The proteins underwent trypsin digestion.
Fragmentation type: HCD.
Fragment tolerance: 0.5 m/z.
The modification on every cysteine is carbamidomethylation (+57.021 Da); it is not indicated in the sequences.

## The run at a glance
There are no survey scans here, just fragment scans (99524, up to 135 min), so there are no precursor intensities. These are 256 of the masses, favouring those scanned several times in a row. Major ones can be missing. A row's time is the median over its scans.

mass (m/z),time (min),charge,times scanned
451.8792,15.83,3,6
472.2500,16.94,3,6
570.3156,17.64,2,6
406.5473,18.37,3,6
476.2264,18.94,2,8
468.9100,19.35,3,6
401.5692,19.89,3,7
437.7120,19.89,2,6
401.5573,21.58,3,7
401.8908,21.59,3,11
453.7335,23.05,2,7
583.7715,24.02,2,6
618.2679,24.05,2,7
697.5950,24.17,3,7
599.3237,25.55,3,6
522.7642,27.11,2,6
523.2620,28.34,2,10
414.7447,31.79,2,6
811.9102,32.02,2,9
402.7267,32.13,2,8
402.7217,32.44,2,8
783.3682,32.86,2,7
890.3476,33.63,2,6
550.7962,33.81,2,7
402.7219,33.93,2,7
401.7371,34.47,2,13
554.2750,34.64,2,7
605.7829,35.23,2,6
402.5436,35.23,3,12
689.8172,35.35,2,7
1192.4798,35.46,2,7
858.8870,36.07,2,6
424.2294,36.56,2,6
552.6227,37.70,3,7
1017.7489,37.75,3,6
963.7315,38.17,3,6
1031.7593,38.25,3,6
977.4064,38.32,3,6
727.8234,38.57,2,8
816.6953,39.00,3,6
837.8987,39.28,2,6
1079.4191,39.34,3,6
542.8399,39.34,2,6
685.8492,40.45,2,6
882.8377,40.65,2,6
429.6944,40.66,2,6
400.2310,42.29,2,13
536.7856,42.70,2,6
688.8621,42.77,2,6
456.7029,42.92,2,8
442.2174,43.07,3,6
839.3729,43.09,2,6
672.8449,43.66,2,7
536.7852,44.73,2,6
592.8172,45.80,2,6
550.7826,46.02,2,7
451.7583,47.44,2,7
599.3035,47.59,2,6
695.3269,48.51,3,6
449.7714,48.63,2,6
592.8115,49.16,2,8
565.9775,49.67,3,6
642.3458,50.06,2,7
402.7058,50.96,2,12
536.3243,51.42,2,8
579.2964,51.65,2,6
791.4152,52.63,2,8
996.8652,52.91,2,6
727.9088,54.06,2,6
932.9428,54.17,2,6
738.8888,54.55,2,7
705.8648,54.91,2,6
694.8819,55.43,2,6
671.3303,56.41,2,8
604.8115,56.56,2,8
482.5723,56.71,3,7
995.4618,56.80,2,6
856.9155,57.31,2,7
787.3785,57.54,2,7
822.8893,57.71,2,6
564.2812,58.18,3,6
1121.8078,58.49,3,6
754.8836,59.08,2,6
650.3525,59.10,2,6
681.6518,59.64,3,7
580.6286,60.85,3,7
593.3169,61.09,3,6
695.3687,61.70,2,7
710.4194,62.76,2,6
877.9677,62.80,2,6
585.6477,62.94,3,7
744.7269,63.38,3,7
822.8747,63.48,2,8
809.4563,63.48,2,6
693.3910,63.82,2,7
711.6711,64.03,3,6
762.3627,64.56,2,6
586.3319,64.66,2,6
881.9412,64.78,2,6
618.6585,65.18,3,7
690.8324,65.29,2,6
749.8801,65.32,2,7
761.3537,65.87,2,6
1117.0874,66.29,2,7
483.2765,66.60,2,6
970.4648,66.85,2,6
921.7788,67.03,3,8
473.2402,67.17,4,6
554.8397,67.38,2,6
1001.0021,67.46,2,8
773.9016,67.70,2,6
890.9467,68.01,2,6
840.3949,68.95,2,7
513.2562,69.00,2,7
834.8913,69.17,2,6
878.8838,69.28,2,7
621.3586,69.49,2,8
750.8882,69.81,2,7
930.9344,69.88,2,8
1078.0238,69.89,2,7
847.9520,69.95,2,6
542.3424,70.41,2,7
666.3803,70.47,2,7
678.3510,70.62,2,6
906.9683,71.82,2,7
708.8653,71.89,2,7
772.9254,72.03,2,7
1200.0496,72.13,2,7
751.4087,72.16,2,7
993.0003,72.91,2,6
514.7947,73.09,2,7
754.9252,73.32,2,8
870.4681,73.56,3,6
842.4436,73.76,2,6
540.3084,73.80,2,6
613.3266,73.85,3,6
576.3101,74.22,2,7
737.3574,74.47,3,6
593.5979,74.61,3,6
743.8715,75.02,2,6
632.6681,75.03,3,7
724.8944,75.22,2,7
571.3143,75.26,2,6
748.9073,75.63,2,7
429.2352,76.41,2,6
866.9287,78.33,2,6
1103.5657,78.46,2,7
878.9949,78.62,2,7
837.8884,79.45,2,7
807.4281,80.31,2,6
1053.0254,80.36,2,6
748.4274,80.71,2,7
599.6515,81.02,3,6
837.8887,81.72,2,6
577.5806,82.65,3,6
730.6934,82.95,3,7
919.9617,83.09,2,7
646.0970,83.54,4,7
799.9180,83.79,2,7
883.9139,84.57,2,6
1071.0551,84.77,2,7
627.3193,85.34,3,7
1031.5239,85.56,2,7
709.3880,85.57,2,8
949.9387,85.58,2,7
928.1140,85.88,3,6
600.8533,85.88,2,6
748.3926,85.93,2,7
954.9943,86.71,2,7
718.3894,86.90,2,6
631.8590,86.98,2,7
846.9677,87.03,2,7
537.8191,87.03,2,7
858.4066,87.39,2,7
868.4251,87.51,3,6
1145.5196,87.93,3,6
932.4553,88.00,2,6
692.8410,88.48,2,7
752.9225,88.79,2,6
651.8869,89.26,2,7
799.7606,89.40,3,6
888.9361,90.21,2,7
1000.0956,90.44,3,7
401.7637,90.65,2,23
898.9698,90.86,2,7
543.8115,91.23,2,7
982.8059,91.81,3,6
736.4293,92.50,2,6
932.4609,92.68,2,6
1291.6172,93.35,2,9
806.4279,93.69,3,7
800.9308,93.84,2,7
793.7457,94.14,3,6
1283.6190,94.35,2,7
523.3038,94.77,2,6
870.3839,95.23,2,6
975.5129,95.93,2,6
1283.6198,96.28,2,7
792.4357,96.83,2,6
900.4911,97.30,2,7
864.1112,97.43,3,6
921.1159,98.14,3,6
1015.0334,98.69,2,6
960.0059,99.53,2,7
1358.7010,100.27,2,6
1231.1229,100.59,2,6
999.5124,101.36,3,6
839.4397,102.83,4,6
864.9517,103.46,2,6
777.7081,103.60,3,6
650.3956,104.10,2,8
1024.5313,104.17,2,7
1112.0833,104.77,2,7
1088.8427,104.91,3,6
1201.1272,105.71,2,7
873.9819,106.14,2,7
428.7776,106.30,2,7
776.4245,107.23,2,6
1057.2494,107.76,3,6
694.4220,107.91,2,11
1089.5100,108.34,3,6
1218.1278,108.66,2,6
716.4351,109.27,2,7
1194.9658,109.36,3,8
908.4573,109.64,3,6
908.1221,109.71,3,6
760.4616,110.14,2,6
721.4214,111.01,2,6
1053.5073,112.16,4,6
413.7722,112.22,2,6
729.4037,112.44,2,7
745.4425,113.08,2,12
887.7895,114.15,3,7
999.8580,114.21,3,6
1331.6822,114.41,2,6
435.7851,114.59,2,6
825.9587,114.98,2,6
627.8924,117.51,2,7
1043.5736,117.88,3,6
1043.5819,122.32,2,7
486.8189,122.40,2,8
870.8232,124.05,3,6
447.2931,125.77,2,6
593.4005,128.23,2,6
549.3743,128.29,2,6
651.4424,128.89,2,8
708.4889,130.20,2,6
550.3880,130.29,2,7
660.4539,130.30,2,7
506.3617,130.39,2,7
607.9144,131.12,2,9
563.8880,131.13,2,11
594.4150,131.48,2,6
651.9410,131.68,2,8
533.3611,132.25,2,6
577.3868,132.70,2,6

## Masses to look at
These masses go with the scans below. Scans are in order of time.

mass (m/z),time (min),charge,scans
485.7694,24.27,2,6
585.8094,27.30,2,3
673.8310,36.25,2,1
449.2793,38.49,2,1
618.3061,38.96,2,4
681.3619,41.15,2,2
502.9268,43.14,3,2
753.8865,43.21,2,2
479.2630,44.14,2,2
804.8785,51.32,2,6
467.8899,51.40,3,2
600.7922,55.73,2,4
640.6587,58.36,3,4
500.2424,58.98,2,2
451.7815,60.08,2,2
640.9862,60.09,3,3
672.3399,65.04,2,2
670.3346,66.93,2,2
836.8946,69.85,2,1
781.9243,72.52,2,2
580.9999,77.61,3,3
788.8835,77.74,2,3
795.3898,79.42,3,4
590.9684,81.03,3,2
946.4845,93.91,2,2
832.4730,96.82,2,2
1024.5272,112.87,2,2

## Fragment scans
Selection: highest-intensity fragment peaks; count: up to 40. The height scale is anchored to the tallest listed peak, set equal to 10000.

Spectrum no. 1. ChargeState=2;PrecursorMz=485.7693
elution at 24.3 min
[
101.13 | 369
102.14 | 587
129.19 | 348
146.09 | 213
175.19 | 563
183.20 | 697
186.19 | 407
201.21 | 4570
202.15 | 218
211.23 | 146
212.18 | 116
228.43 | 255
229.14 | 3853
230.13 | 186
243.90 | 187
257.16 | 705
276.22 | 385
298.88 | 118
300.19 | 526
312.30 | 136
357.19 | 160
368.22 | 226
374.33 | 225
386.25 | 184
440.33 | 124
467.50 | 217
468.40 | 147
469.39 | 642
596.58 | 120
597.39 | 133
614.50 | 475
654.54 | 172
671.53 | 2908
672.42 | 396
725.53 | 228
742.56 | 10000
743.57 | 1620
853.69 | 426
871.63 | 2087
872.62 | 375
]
Shortlist:
#1 VEAGQPITR: firm
Annotation: y1 = 175.19; a2 = 201.21; b2-H2O = 211.23; b2 = 229.14; y2 = 276.22; b3 = 300.19; y4-NH3 = 469.39; y5 = 614.50; y6 = 671.53; y6 iso1 = 672.42; y7-NH3 = 725.53; y7 = 742.56; y7 iso1 = 743.57; y8-H2O = 853.69; y8 = 871.63; y8 iso1 = 872.62

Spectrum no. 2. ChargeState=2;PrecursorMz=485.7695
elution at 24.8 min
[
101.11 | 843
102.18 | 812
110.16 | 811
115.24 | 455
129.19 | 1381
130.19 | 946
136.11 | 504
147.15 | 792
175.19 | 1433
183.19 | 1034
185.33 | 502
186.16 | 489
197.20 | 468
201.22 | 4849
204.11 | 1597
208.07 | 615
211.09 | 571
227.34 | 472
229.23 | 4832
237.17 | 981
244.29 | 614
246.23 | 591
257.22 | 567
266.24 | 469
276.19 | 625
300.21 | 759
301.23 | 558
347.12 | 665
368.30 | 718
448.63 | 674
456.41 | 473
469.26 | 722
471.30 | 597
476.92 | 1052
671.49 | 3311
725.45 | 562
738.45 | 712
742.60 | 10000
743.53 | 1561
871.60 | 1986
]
Same precursor as scan 1. The peaks in common include scan 1's b2, b3, y1, y2, y6, y7 and y8.
Shortlist:
#1 VEAGQPITR: firm
Annotation: y1 = 175.19; a2 = 201.22; b2-H2O = 211.09; b2 = 229.23; y2 = 276.19; b3 = 300.21; precursor-H2O++ = 476.92; y6 = 671.49; y7-NH3 = 725.45; y7 = 742.60; y7 iso1 = 743.53; y8 = 871.60

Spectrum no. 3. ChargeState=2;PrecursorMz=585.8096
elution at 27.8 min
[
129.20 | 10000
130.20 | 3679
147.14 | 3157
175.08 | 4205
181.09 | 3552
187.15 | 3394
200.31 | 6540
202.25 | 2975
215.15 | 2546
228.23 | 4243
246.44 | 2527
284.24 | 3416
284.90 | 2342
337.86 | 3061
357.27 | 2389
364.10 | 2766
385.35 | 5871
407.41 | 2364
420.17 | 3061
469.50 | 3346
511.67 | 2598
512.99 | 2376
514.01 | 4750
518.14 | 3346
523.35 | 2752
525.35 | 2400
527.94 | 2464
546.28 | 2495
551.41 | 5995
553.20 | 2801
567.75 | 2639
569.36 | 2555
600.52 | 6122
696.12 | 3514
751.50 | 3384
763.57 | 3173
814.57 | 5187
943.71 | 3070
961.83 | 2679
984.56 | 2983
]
Shortlist:
#1 NLETLSQTHK: firm
Annotation: y1-H2O = 129.20; y1 = 147.14; a2 = 200.31; b2 = 228.23; y2 = 284.24; b3 = 357.27; y3 = 385.35; b9++ = 512.99; y5 = 600.52; y7 = 814.57; y8 = 943.71

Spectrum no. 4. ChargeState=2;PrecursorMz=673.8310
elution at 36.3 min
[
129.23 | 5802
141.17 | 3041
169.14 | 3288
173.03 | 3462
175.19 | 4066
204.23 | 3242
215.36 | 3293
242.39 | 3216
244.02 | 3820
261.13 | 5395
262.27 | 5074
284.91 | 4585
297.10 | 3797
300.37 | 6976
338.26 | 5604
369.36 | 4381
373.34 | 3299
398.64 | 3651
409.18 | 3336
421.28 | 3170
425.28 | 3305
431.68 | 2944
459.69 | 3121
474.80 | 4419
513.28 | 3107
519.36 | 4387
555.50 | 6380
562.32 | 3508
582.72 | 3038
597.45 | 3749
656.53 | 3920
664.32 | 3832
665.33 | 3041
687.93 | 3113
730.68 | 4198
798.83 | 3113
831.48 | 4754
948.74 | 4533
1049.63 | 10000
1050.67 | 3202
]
Shortlist:
#1 TPVTEAVTNSDGR: good
Annotation: y1 = 175.19; y9++ = 474.80; y9 = 948.74; y10 = 1049.63; y10 iso1 = 1050.67

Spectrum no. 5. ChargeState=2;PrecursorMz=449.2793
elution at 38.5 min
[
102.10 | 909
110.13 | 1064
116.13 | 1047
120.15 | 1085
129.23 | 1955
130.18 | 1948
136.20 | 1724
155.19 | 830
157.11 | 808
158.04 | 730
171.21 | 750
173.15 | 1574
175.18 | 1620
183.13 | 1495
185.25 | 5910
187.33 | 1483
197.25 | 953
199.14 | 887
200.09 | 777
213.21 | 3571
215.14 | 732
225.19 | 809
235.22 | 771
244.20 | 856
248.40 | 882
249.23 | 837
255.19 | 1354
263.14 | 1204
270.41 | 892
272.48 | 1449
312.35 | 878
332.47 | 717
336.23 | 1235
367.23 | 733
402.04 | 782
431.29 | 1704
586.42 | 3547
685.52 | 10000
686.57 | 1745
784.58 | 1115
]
Shortlist:
#1 IVVSVQPR: good
Annotation: y1-H2O = 157.11; y1 = 175.18; a2 = 185.25; b2 = 213.21; y2-NH3 = 255.19; b3 = 312.35; y5 = 586.42; y6 = 685.52; y6 iso1 = 686.57; y7 = 784.58

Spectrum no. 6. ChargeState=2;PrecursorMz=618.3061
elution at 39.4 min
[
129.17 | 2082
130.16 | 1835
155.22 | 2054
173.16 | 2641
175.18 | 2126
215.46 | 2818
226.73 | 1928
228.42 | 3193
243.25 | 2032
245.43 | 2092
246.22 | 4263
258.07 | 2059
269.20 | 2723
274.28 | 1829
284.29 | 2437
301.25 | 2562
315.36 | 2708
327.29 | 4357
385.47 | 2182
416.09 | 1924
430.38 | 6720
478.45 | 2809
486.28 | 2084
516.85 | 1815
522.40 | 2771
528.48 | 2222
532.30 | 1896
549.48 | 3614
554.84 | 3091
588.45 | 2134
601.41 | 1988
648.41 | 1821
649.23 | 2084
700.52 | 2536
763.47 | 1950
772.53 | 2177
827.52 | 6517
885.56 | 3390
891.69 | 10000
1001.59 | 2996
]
Shortlist:
#1 SGTVGADVAGM(ox)VR: firm
Annotation: y1 = 175.18; b3 = 246.22; y2 = 274.28; b4-H2O = 327.29; y4 = 478.45; y5 = 549.48; b7 = 588.45; y6 = 648.41; y7 = 763.47; y9 = 891.69

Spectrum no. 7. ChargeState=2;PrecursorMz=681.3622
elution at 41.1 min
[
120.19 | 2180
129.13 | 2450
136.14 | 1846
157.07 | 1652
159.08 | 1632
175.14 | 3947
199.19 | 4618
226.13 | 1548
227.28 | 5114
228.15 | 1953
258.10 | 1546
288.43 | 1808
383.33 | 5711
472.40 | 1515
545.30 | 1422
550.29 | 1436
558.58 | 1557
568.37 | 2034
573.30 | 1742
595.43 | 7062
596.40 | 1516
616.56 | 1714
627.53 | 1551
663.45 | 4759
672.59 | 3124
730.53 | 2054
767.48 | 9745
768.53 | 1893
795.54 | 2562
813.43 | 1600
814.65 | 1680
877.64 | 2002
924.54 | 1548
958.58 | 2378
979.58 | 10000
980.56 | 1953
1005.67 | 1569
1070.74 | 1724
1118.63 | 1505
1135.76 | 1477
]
Shortlist:
#1 LLRPDAEYTGAR: firm
Annotation: imm. Y = 136.14; y1 = 175.14; a2 = 199.19; b2 = 227.28; b3 = 383.33; y10++ = 568.37; b5 = 595.43; b5 iso1 = 596.40; precursor-H2O++ = 672.59; y7 = 767.48; y7 iso1 = 768.53; b7 = 795.54; b8 = 958.58; y9 = 979.58; y9 iso1 = 980.56; y10-NH3 = 1118.63; y10 = 1135.76

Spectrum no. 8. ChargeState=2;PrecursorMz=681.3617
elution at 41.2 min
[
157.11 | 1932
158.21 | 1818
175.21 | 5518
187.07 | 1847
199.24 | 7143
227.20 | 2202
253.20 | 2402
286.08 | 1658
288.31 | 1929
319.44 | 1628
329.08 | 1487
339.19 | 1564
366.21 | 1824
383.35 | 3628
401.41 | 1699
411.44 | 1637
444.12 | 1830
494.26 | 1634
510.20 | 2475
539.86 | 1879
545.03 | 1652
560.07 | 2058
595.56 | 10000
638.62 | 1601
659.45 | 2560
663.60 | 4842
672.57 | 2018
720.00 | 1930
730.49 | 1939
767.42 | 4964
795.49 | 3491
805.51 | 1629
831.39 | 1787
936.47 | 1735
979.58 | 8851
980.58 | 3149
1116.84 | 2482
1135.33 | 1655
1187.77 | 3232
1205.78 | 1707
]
The same precursor as scan 7 and at about the same time. Shared peaks include scan 7's b2, b3, b5, b7, y1, y7 and y9.
Shortlist:
#1 LLRPDAEYTGAR: firm
Annotation: y1-H2O = 157.11; y1 = 175.21; a2 = 199.24; b2 = 227.20; b3-NH3 = 366.21; b3 = 383.35; b5 = 595.56; precursor-H2O++ = 672.57; y7 = 767.42; b7 = 795.49; y9 = 979.58; y9 iso1 = 980.58; b11 = 1187.77

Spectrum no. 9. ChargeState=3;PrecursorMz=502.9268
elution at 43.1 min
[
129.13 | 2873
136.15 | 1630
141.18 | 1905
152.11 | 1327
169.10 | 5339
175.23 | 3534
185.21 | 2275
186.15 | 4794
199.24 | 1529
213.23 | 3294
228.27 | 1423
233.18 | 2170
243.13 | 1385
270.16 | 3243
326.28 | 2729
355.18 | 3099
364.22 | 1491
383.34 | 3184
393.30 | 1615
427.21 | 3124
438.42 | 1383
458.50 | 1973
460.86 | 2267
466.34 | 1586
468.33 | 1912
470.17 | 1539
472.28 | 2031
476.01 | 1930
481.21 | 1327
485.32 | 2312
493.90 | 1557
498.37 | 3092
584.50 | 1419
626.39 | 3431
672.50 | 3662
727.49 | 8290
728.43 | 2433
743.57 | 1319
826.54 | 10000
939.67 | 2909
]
Shortlist:
#1 GQGPDLIVTQAHDR: firm
Annotation: y1 = 175.23; b2 = 186.15; b3 = 243.13; y6++ = 364.22; y3 = 427.21; y8++ = 470.17; y4 = 498.37; y10++ = 584.50; y5 = 626.39; y6 = 727.49; y6 iso1 = 728.43; y7 = 826.54; y8 = 939.67

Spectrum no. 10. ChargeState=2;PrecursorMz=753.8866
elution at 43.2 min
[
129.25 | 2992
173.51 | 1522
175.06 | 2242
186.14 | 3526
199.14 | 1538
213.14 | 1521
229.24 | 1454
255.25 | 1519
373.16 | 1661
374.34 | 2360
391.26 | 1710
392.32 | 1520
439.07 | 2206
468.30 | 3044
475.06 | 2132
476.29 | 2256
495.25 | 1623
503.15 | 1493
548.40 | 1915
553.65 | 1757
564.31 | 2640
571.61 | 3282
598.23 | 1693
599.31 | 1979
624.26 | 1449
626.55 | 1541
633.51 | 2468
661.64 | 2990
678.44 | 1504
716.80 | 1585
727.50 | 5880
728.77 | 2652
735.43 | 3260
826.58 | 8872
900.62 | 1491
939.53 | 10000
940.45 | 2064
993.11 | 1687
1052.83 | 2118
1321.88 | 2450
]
The same neutral mass as scan 9, at another charge and at about the same time. Shared peaks include that scan's b2, y1, y5, y6, y7 and y8.
Shortlist:
#1 GQGPDLIVTQAHDR: firm
Annotation: y1 = 175.06; b2 = 186.14; y5 = 626.55; y12++ = 661.64; y6 = 727.50; y7 = 826.58; y8 = 939.53; y8 iso1 = 940.45; y9 = 1052.83; y12 = 1321.88

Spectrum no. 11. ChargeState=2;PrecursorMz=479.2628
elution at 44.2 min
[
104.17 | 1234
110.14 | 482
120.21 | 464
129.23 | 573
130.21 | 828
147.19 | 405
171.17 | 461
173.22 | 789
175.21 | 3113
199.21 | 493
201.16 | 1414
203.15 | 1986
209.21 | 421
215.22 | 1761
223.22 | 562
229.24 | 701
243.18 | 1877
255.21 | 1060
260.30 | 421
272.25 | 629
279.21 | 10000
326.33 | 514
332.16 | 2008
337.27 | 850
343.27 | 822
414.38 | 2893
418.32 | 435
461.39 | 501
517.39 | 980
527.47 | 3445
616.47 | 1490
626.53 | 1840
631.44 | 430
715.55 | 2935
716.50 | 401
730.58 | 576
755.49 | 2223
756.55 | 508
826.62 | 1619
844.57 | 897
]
Shortlist:
#1 MAEVLAAPR: firm
Annotation: y1 or a2 = 175.21; b2 = 203.15; y2-NH3 = 255.21; y2 = 272.25; y3-NH3 = 326.33; b3 = 332.16; y3 = 343.27; y4 = 414.38; y5 = 527.47; y6 = 626.53; y7 = 755.49; y7 iso1 = 756.55; y8 = 826.62

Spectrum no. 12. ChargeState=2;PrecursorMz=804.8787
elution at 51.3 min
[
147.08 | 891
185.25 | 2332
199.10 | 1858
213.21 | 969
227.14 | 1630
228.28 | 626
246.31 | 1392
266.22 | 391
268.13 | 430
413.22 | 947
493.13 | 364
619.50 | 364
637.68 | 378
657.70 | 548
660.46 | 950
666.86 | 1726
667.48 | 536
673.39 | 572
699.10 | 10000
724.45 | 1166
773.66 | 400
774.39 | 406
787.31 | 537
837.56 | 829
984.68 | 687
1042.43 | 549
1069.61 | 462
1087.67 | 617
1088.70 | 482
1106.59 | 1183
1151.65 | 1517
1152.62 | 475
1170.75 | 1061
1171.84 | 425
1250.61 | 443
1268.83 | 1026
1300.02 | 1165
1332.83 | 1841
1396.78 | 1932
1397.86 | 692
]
Shortlist:
#1 VIPEGEM(ox)LSM(ox)EDVK: firm
Annotation: y1 = 147.08; a2 = 185.25; b2 = 213.21; y2 = 246.31; y8++ = 493.13; y5-H2O = 619.50; y12++ = 699.10; y6 = 724.45; y7 = 837.56; y8 = 984.68; y10 = 1170.75; y10 iso1 = 1171.84; y12 = 1396.78; y12 iso1 = 1397.86

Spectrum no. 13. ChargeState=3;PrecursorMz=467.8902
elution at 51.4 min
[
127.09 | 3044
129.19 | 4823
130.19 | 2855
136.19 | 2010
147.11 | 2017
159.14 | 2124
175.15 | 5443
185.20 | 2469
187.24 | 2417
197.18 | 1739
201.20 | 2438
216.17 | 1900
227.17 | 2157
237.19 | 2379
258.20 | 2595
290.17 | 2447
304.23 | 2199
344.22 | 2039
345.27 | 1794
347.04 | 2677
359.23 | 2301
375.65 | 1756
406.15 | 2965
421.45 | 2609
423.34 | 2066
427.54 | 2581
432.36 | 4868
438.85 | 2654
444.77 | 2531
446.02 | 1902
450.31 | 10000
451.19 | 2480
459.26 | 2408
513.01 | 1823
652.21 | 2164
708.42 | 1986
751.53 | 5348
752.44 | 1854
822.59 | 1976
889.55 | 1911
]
Shortlist:
#1 VWEVHGGGFEER: firm
Annotation: imm. W = 159.14; y1 = 175.15; a2 = 258.20; y2 = 304.23; y8++ = 444.77; y11++ = 652.21; b6 = 708.42; y7 = 751.53; y7 iso1 = 752.44; b8 = 822.59

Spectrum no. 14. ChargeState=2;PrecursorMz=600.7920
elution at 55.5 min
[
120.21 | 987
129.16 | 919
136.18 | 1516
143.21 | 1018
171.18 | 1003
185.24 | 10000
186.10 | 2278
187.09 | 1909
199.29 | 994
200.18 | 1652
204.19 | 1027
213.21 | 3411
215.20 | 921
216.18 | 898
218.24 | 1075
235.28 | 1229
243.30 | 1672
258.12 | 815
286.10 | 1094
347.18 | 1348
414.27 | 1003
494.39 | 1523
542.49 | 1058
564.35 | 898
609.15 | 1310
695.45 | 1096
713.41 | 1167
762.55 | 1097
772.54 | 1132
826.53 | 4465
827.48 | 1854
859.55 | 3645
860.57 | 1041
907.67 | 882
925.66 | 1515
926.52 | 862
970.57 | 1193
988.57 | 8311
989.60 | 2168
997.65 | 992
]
Shortlist:
#1 VIESYDFEAK: firm
Annotation: imm. F = 120.21; y1-H2O = 129.16; imm. Y = 136.18; a2 = 185.24; y2-H2O = 200.18; b2 = 213.21; y2 = 218.24; y3 = 347.18; y4 = 494.39; y5 = 609.15; y6 = 772.54; y7 = 859.55; y7 iso1 = 860.57; y8-H2O = 970.57; y8 = 988.57; y8 iso1 = 989.60

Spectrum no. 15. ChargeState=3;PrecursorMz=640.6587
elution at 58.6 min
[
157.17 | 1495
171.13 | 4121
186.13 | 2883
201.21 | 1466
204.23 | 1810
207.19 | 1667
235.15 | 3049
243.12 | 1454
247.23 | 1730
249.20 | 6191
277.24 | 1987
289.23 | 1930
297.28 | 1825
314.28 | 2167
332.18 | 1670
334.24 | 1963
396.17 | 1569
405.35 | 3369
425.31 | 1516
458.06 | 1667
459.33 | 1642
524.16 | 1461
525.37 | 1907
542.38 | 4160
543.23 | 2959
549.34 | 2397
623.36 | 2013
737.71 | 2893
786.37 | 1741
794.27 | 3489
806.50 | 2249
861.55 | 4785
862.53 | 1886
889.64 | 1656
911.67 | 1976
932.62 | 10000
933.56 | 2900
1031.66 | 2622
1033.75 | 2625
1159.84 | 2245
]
Shortlist:
#1 VAYLEGQQVAGYVHSNGK: firm
Annotation: b2 = 171.13; y2 = 204.23; b3 = 334.24; y4 = 405.35; y9-H2O++ = 458.06; y5-NH3 = 525.37; y5 = 542.38; y6-H2O = 623.36; y14++ = 737.71; y15++ = 794.27; y8 = 861.55; y8 iso1 = 862.53; b8 = 889.64; y9 = 932.62; y9 iso1 = 933.56; y10 = 1031.66; y11 = 1159.84

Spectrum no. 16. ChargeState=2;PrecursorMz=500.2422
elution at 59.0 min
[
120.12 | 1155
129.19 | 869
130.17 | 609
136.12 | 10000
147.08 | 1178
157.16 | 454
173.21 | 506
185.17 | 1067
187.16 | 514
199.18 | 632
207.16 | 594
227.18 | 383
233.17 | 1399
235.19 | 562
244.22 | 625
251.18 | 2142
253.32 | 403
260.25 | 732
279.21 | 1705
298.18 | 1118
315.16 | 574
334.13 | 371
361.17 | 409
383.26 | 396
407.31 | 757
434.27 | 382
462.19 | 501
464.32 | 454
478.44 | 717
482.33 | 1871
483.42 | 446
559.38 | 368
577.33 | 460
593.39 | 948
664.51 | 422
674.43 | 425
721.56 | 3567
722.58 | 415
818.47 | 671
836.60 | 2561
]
Shortlist:
#1 YDGADAFLK: firm
Annotation: imm. F = 120.12; y1-H2O = 129.19; y1 = 147.08; a2 = 251.18; y2 = 260.25; b2 = 279.21; y4 = 478.44; y5 or b6 = 593.39; y6 = 664.51; y7 = 721.56; y7 iso1 = 722.58; y8-H2O = 818.47; y8 = 836.60

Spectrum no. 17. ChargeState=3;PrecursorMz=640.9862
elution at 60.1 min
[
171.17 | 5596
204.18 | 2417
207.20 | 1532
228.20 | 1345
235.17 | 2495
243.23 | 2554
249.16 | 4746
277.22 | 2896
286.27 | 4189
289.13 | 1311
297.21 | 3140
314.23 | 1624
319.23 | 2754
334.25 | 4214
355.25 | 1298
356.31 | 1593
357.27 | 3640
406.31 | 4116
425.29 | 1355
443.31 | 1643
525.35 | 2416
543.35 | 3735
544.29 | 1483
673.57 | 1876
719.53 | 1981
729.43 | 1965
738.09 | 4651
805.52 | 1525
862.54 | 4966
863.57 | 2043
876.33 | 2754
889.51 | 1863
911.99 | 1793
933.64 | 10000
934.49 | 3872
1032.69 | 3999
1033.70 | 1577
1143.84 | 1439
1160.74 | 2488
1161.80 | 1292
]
Against scan 15, this peptide measures about 0.98 Da heavier. Recurring here: that scan's b2, b3, b8, y2 and y14++.
Shortlist:
#1 VAYLEGQQVAGYVHSN(deam)GK: firm
Annotation: b2 = 171.17; y2 = 204.18; y3 = 319.23; b3 = 334.25; y4 = 406.31; y5-H2O = 525.35; y5 = 543.35; y5 iso1 = 544.29; y13++ = 673.57; y14++ = 738.09; y7 = 805.52; y8 = 862.54; y8 iso1 = 863.57; y16++ = 876.33; b8 = 889.51; y9 = 933.64; y9 iso1 = 934.49; y10 = 1032.69; y10 iso1 = 1033.70; y11 = 1160.74; y11 iso1 = 1161.80

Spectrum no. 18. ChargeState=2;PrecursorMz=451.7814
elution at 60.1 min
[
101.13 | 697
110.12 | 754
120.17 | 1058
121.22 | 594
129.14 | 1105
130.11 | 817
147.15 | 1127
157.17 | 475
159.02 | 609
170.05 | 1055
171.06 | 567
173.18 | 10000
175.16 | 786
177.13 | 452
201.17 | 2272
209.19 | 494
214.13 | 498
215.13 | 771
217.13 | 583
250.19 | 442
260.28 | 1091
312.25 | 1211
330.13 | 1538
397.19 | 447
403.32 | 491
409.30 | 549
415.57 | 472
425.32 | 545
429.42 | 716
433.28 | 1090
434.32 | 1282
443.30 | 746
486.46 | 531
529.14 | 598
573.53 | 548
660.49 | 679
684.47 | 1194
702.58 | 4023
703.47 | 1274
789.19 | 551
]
Shortlist:
#1 TVESILLK: firm
Annotation: y1-H2O = 129.14; y1 = 147.15; a2 = 173.18; b2 = 201.17; y2 = 260.28; b3-H2O = 312.25; b3 = 330.13; y4 = 486.46; y5 = 573.53; y6-H2O = 684.47; y6 = 702.58; y6 iso1 = 703.47

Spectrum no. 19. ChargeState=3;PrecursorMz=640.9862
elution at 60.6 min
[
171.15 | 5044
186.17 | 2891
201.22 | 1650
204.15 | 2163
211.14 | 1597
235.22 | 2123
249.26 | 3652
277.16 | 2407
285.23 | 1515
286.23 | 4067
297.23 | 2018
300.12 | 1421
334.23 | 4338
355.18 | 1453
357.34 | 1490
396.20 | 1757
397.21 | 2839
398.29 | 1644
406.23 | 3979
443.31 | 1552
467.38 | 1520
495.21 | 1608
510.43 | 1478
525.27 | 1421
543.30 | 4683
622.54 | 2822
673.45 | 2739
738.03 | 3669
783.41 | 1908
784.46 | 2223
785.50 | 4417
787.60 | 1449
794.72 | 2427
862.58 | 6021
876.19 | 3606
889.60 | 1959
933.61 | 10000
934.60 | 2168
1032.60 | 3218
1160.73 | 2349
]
The same precursor as scan 17. Recurring here: scan 17's y5, y8, y9, y10, y11, y13++, y14++ and y16++.
Shortlist:
#1 VAYLEGQQVAGYVHSN(deam)GK: good
Annotation: b2 = 171.15; y2-H2O = 186.17; y2 = 204.15; b3 = 334.23; y4 = 406.23; y9++ = 467.38; b9++ = 495.21; y5-H2O = 525.27; y5 = 543.30; y13++ = 673.45; y14++ = 738.03; y15-H2O++ = 785.50; y15++ = 794.72; y8 = 862.58; y16++ = 876.19; b8 = 889.60; y9 = 933.61; y9 iso1 = 934.60; y10 = 1032.60; y11 = 1160.73

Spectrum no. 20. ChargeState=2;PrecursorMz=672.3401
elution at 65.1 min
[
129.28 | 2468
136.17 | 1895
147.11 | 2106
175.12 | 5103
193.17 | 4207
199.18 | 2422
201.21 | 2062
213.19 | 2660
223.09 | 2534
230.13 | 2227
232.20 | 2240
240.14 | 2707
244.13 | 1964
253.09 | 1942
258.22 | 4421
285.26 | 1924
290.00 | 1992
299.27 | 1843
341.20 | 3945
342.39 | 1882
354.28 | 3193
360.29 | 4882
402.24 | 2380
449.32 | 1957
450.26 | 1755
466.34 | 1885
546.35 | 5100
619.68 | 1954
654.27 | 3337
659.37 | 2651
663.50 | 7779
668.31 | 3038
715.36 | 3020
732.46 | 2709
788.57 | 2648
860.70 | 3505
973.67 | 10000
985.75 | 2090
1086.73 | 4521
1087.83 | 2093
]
Shortlist:
#1 QEIGQEIWQGR: firm
Annotation: y1 = 175.12; a2 = 230.13; y2 = 232.20; b2-H2O = 240.14; b2 = 258.22; b3-NH3 = 354.28; y3 = 360.29; y4 = 546.35; y5 = 659.37; precursor-H2O++ = 663.50; y6 = 788.57; y8 = 973.67; y9 = 1086.73; y9 iso1 = 1087.83

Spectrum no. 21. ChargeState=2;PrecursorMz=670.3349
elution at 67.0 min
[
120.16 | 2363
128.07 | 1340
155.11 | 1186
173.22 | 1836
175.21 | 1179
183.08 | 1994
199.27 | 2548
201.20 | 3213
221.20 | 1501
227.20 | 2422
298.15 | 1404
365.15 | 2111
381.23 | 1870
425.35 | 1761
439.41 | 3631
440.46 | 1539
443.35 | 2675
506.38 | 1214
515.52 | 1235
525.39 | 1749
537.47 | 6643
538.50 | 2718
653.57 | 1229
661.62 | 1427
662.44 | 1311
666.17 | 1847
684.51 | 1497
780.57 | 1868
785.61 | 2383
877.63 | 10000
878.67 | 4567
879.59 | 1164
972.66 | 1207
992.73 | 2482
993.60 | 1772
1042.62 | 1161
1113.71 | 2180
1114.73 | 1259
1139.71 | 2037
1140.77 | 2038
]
Shortlist:
#1 VTFDPNQISYR: firm
Annotation: imm. F = 120.16; a2 = 173.22; y1 = 175.21; b2 = 201.20; y3 = 425.35; y7++ = 439.41; precursor-H2O++ = 661.62; y6 = 780.57; y7 = 877.63; y7 iso1 = 878.67; y8 = 992.73; y8 iso1 = 993.60; y9 = 1139.71

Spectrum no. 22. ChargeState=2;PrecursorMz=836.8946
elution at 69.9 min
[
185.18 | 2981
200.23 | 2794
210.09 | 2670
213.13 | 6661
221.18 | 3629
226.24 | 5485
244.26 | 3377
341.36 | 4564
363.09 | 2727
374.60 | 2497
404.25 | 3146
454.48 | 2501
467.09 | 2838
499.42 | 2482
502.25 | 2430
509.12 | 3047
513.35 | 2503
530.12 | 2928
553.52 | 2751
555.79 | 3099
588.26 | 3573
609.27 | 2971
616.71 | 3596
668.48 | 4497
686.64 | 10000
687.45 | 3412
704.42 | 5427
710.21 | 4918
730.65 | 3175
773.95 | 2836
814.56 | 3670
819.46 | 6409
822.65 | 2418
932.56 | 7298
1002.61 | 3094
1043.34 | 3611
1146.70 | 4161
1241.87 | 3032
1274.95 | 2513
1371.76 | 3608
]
Shortlist:
#1 ETAPQDVIDGQDAWK: firm
Annotation: b2-H2O = 213.13; y3 = 404.25; y8++ = 467.09; a5 = 499.42; y4-NH3 = 502.25; y12++ = 686.64; y6 = 704.42; y7 = 819.46; y8 = 932.56; y10 = 1146.70; y12 = 1371.76

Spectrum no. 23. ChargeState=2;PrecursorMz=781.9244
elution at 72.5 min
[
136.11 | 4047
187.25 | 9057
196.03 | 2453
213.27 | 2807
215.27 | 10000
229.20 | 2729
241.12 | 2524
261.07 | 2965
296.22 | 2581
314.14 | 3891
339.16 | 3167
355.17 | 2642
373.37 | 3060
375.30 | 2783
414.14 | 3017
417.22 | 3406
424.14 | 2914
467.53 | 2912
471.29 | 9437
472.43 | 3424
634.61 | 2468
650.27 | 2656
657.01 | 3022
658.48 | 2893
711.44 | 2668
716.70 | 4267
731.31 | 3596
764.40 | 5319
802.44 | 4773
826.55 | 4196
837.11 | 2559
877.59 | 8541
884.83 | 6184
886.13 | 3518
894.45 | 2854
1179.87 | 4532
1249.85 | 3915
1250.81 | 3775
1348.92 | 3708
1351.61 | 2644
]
Shortlist:
#1 TIVGTDVSGVYPLNK: firm
Annotation: imm. Y = 136.11; a2 = 187.25; b2 = 215.27; y2 = 261.07; b3-H2O = 296.22; b3 = 314.14; y4 = 471.29; y5 = 634.61; a7 = 658.48; y8 = 877.59; y12 = 1249.85; y12 iso1 = 1250.81; y13 = 1348.92

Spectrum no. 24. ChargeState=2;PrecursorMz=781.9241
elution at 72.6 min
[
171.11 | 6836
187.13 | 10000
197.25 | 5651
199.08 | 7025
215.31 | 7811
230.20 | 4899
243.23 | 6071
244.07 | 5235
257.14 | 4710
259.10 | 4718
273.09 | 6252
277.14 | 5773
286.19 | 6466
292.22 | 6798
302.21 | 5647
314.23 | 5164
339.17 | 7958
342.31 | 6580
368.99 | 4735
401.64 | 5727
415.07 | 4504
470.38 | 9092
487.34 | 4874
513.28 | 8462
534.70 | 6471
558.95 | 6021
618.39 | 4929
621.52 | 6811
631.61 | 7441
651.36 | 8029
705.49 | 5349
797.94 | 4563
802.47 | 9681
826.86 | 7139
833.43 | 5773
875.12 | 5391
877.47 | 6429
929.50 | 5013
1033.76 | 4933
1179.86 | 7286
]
The same precursor as scan 23 and at about the same time. Recurring here: that scan's b2, b3 and y8.
Shortlist:
#1 TIVGTDVSGVYPLNK: good
Annotation: a2 = 187.13; b2 = 215.31; y2-H2O = 243.23; a3 = 286.19; b3 = 314.23; y8 = 877.47; b10 = 929.50

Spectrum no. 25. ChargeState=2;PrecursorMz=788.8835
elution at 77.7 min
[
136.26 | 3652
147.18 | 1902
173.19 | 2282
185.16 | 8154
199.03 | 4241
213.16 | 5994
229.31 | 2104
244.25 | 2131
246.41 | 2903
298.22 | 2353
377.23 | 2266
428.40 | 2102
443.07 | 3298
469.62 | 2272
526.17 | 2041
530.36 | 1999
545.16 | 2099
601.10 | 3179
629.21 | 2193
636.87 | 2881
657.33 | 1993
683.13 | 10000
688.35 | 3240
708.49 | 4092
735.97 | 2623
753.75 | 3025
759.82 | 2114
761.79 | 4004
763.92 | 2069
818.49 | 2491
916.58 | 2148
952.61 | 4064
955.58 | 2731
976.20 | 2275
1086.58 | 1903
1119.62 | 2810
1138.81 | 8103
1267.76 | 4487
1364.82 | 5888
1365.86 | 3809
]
Compared with scan 12, this peptide measures about 31.99 Da lighter. Shared peaks include that scan's b2, y1 and y2. Moved by the same mass, divided by the ion's charge: that scan's y8 to 952.61, y10 to 1138.81, y12 to 1364.82, y12++ to 683.13.
Shortlist:
#1 VIPEGEMLSMEDVK: firm
Annotation: y1 = 147.18; b2 = 213.16; y2-NH3 = 229.31; y2 = 246.41; y12++ = 683.13; y6 = 708.49; y8 = 952.61; y10 = 1138.81; y11 = 1267.76; y12 = 1364.82; y12 iso1 = 1365.86

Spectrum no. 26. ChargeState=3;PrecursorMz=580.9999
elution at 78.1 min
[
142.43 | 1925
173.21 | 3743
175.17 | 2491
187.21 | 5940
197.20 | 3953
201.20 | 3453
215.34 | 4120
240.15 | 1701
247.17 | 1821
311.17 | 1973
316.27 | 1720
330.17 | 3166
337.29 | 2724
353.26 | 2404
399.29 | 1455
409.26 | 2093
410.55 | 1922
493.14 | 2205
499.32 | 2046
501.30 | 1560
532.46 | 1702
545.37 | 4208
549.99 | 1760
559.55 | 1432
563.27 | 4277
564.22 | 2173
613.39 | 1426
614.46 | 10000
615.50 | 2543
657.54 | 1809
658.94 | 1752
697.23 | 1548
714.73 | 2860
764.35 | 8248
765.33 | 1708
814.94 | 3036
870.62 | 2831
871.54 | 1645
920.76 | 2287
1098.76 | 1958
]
Shortlist:
#1 ITVDLTDLQKPGTALR: good
Annotation: y1 = 175.17; a2 = 187.21; b2-H2O = 197.20; b2 or b4++ = 215.34; y5-H2O = 499.32; y10++ = 549.99; y6 = 614.46; y13++ = 714.73; y14++ = 764.35; y15++ = 814.94; y8 = 870.62; y10 = 1098.76

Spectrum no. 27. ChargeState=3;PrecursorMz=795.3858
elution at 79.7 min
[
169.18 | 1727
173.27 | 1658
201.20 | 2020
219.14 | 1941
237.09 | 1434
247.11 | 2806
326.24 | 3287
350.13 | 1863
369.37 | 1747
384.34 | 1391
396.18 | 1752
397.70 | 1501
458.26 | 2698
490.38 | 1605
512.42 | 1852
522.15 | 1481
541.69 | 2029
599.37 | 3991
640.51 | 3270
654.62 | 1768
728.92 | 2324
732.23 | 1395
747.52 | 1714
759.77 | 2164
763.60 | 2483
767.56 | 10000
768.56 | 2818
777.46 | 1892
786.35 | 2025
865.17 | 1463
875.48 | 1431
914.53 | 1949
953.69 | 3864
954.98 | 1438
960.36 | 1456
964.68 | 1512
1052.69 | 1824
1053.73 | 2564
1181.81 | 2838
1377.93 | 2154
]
Shortlist:
#1 FYM(ox)VTYGEPVEVSVPVHTTGR: good
Annotation: y7++ = 384.34; b3 = 458.26; y15+++ = 522.15; b5-H2O or y12++ = 640.51; y7 = 767.56; y7 iso1 = 768.56; y17++ = 914.53; y9 = 953.69; y10 = 1052.69; y11 = 1181.81; y13 = 1377.93

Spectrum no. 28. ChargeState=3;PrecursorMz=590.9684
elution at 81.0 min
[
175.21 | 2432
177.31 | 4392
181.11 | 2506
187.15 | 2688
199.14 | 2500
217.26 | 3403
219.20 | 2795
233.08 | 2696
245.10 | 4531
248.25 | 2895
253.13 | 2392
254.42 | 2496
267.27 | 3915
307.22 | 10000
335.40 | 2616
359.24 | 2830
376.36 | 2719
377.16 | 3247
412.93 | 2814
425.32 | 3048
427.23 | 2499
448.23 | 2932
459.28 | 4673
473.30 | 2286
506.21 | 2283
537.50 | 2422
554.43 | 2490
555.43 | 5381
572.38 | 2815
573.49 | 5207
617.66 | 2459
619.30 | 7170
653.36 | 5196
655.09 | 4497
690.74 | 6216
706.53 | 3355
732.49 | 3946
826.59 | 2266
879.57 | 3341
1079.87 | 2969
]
Shortlist:
#1 EDFAAYRDELIISTK: firm
Annotation: a2 = 217.26; b2 = 245.10; y2 = 248.25; y3 = 335.40; y9+++ = 359.24; b7++ = 427.23; y4 = 448.23; a5 = 506.21; y10++ = 619.30; b11-H2O++ = 653.36; y11++ = 655.09; y12++ = 690.74

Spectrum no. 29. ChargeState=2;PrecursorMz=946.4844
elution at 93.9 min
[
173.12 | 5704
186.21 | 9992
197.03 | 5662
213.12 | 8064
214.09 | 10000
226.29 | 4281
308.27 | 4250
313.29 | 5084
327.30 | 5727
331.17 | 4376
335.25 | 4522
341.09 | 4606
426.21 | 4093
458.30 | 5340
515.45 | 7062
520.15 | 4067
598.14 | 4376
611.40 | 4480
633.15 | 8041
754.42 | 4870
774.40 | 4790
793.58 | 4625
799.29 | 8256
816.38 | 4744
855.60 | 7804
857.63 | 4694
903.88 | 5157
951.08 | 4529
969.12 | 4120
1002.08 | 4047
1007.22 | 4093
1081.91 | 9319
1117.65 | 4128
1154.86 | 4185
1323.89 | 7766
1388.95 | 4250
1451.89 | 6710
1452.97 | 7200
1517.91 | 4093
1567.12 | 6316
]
Shortlist:
#1 NVINPSSVILSGEM(ox)M(ox)LR: tentative
Annotation: a2 = 186.21; b2 = 214.09; b3 = 327.30; b8-H2O = 793.58; y7 = 855.60; y9 = 1081.91; y13 = 1451.89; y13 iso1 = 1452.97

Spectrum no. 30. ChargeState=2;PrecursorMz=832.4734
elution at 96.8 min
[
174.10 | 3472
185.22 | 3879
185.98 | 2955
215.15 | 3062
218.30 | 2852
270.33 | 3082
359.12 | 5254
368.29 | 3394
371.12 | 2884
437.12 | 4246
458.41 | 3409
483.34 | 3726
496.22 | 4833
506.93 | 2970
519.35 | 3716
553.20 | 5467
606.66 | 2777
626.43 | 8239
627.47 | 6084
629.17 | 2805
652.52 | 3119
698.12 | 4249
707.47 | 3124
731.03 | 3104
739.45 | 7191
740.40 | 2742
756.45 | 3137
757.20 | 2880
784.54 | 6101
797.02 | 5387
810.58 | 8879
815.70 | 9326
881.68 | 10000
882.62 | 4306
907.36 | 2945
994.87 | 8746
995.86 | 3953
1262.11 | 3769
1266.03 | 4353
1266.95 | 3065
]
Shortlist:
#1 LVGEGDVLAALPSGPLR: good
Annotation: a2 = 185.22; b3 = 270.33; a4 = 371.12; y6 = 626.43; b7-H2O = 652.52; y14++ = 698.12; y7 = 739.45; y7 iso1 = 740.40; y8 = 810.58; y9 = 881.68; y9 iso1 = 882.62; b10-H2O = 907.36; y10 = 994.87; y10 iso1 = 995.86; y13 = 1266.03; y13 iso1 = 1266.95

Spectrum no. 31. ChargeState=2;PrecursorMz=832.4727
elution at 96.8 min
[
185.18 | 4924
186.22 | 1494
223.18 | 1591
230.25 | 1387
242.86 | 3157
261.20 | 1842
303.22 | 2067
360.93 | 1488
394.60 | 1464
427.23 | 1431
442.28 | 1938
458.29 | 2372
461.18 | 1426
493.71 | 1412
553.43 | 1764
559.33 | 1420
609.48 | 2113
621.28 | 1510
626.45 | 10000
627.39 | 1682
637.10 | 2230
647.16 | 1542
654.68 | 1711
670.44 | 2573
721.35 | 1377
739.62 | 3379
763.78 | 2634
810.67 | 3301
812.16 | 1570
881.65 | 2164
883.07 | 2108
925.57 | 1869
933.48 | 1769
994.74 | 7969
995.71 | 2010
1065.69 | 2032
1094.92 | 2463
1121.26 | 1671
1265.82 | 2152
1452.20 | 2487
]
The same precursor as scan 30 and at about the same time. Shared peaks include scan 30's y6, y7, y8, y9, y10 and y13.
Shortlist:
#1 LVGEGDVLAALPSGPLR: firm
Annotation: a2 = 185.18; y4 = 442.28; b6-H2O = 553.43; y6-NH3 = 609.48; y6 = 626.45; y6 iso1 = 627.39; b7 = 670.44; y7 = 739.62; y8 = 810.67; y9 = 881.65; b10 = 925.57; y10 = 994.74; y10 iso1 = 995.71; y13 = 1265.82

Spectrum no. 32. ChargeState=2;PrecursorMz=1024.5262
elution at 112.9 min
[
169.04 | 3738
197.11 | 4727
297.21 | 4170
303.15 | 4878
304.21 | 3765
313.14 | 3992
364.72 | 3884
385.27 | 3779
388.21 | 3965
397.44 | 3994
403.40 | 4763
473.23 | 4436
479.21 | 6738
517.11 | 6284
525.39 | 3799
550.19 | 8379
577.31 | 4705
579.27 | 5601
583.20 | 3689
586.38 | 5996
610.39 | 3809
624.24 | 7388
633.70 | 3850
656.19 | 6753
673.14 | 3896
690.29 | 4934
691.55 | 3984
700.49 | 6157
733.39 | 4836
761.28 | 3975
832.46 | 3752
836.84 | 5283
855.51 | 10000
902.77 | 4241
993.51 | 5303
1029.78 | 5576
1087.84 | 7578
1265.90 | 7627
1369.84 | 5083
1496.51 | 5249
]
Shortlist:
#1 AFVAGADISELAGLEGPFAGR: good
Annotation: y3 = 303.15; b6 = 517.11; y6-H2O = 586.38; y7 = 733.39; b9 = 832.46; y11 = 1087.84

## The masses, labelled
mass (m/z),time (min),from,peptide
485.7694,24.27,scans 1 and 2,VEAGQPITR
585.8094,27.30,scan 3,NLETLSQTHK
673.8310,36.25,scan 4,TPVTEAVTNSDGR
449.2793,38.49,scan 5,IVVSVQPR
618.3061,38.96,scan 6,SGTVGADVAGM(ox)VR
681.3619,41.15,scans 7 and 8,LLRPDAEYTGAR
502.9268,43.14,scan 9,GQGPDLIVTQAHDR
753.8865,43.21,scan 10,GQGPDLIVTQAHDR
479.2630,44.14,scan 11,MAEVLAAPR
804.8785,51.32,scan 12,VIPEGEM(ox)LSM(ox)EDVK
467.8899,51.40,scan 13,VWEVHGGGFEER
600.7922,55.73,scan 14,VIESYDFEAK
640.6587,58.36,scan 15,VAYLEGQQVAGYVHSNGK
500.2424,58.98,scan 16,YDGADAFLK
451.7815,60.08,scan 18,TVESILLK
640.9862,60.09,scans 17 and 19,VAYLEGQQVAGYVHSN(deam)GK
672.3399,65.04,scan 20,QEIGQEIWQGR
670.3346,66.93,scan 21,VTFDPNQISYR
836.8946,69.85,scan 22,ETAPQDVIDGQDAWK
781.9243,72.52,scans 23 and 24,TIVGTDVSGVYPLNK
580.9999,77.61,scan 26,ITVDLTDLQKPGTALR
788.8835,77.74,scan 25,VIPEGEMLSMEDVK
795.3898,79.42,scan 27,FYM(ox)VTYGEPVEVSVPVHTTGR
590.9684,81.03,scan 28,EDFAAYRDELIISTK
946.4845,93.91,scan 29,NVINPSSVILSGEM(ox)M(ox)LR (only a guess)
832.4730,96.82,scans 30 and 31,LVGEGDVLAALPSGPLR
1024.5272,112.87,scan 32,AFVAGADISELAGLEGPFAGR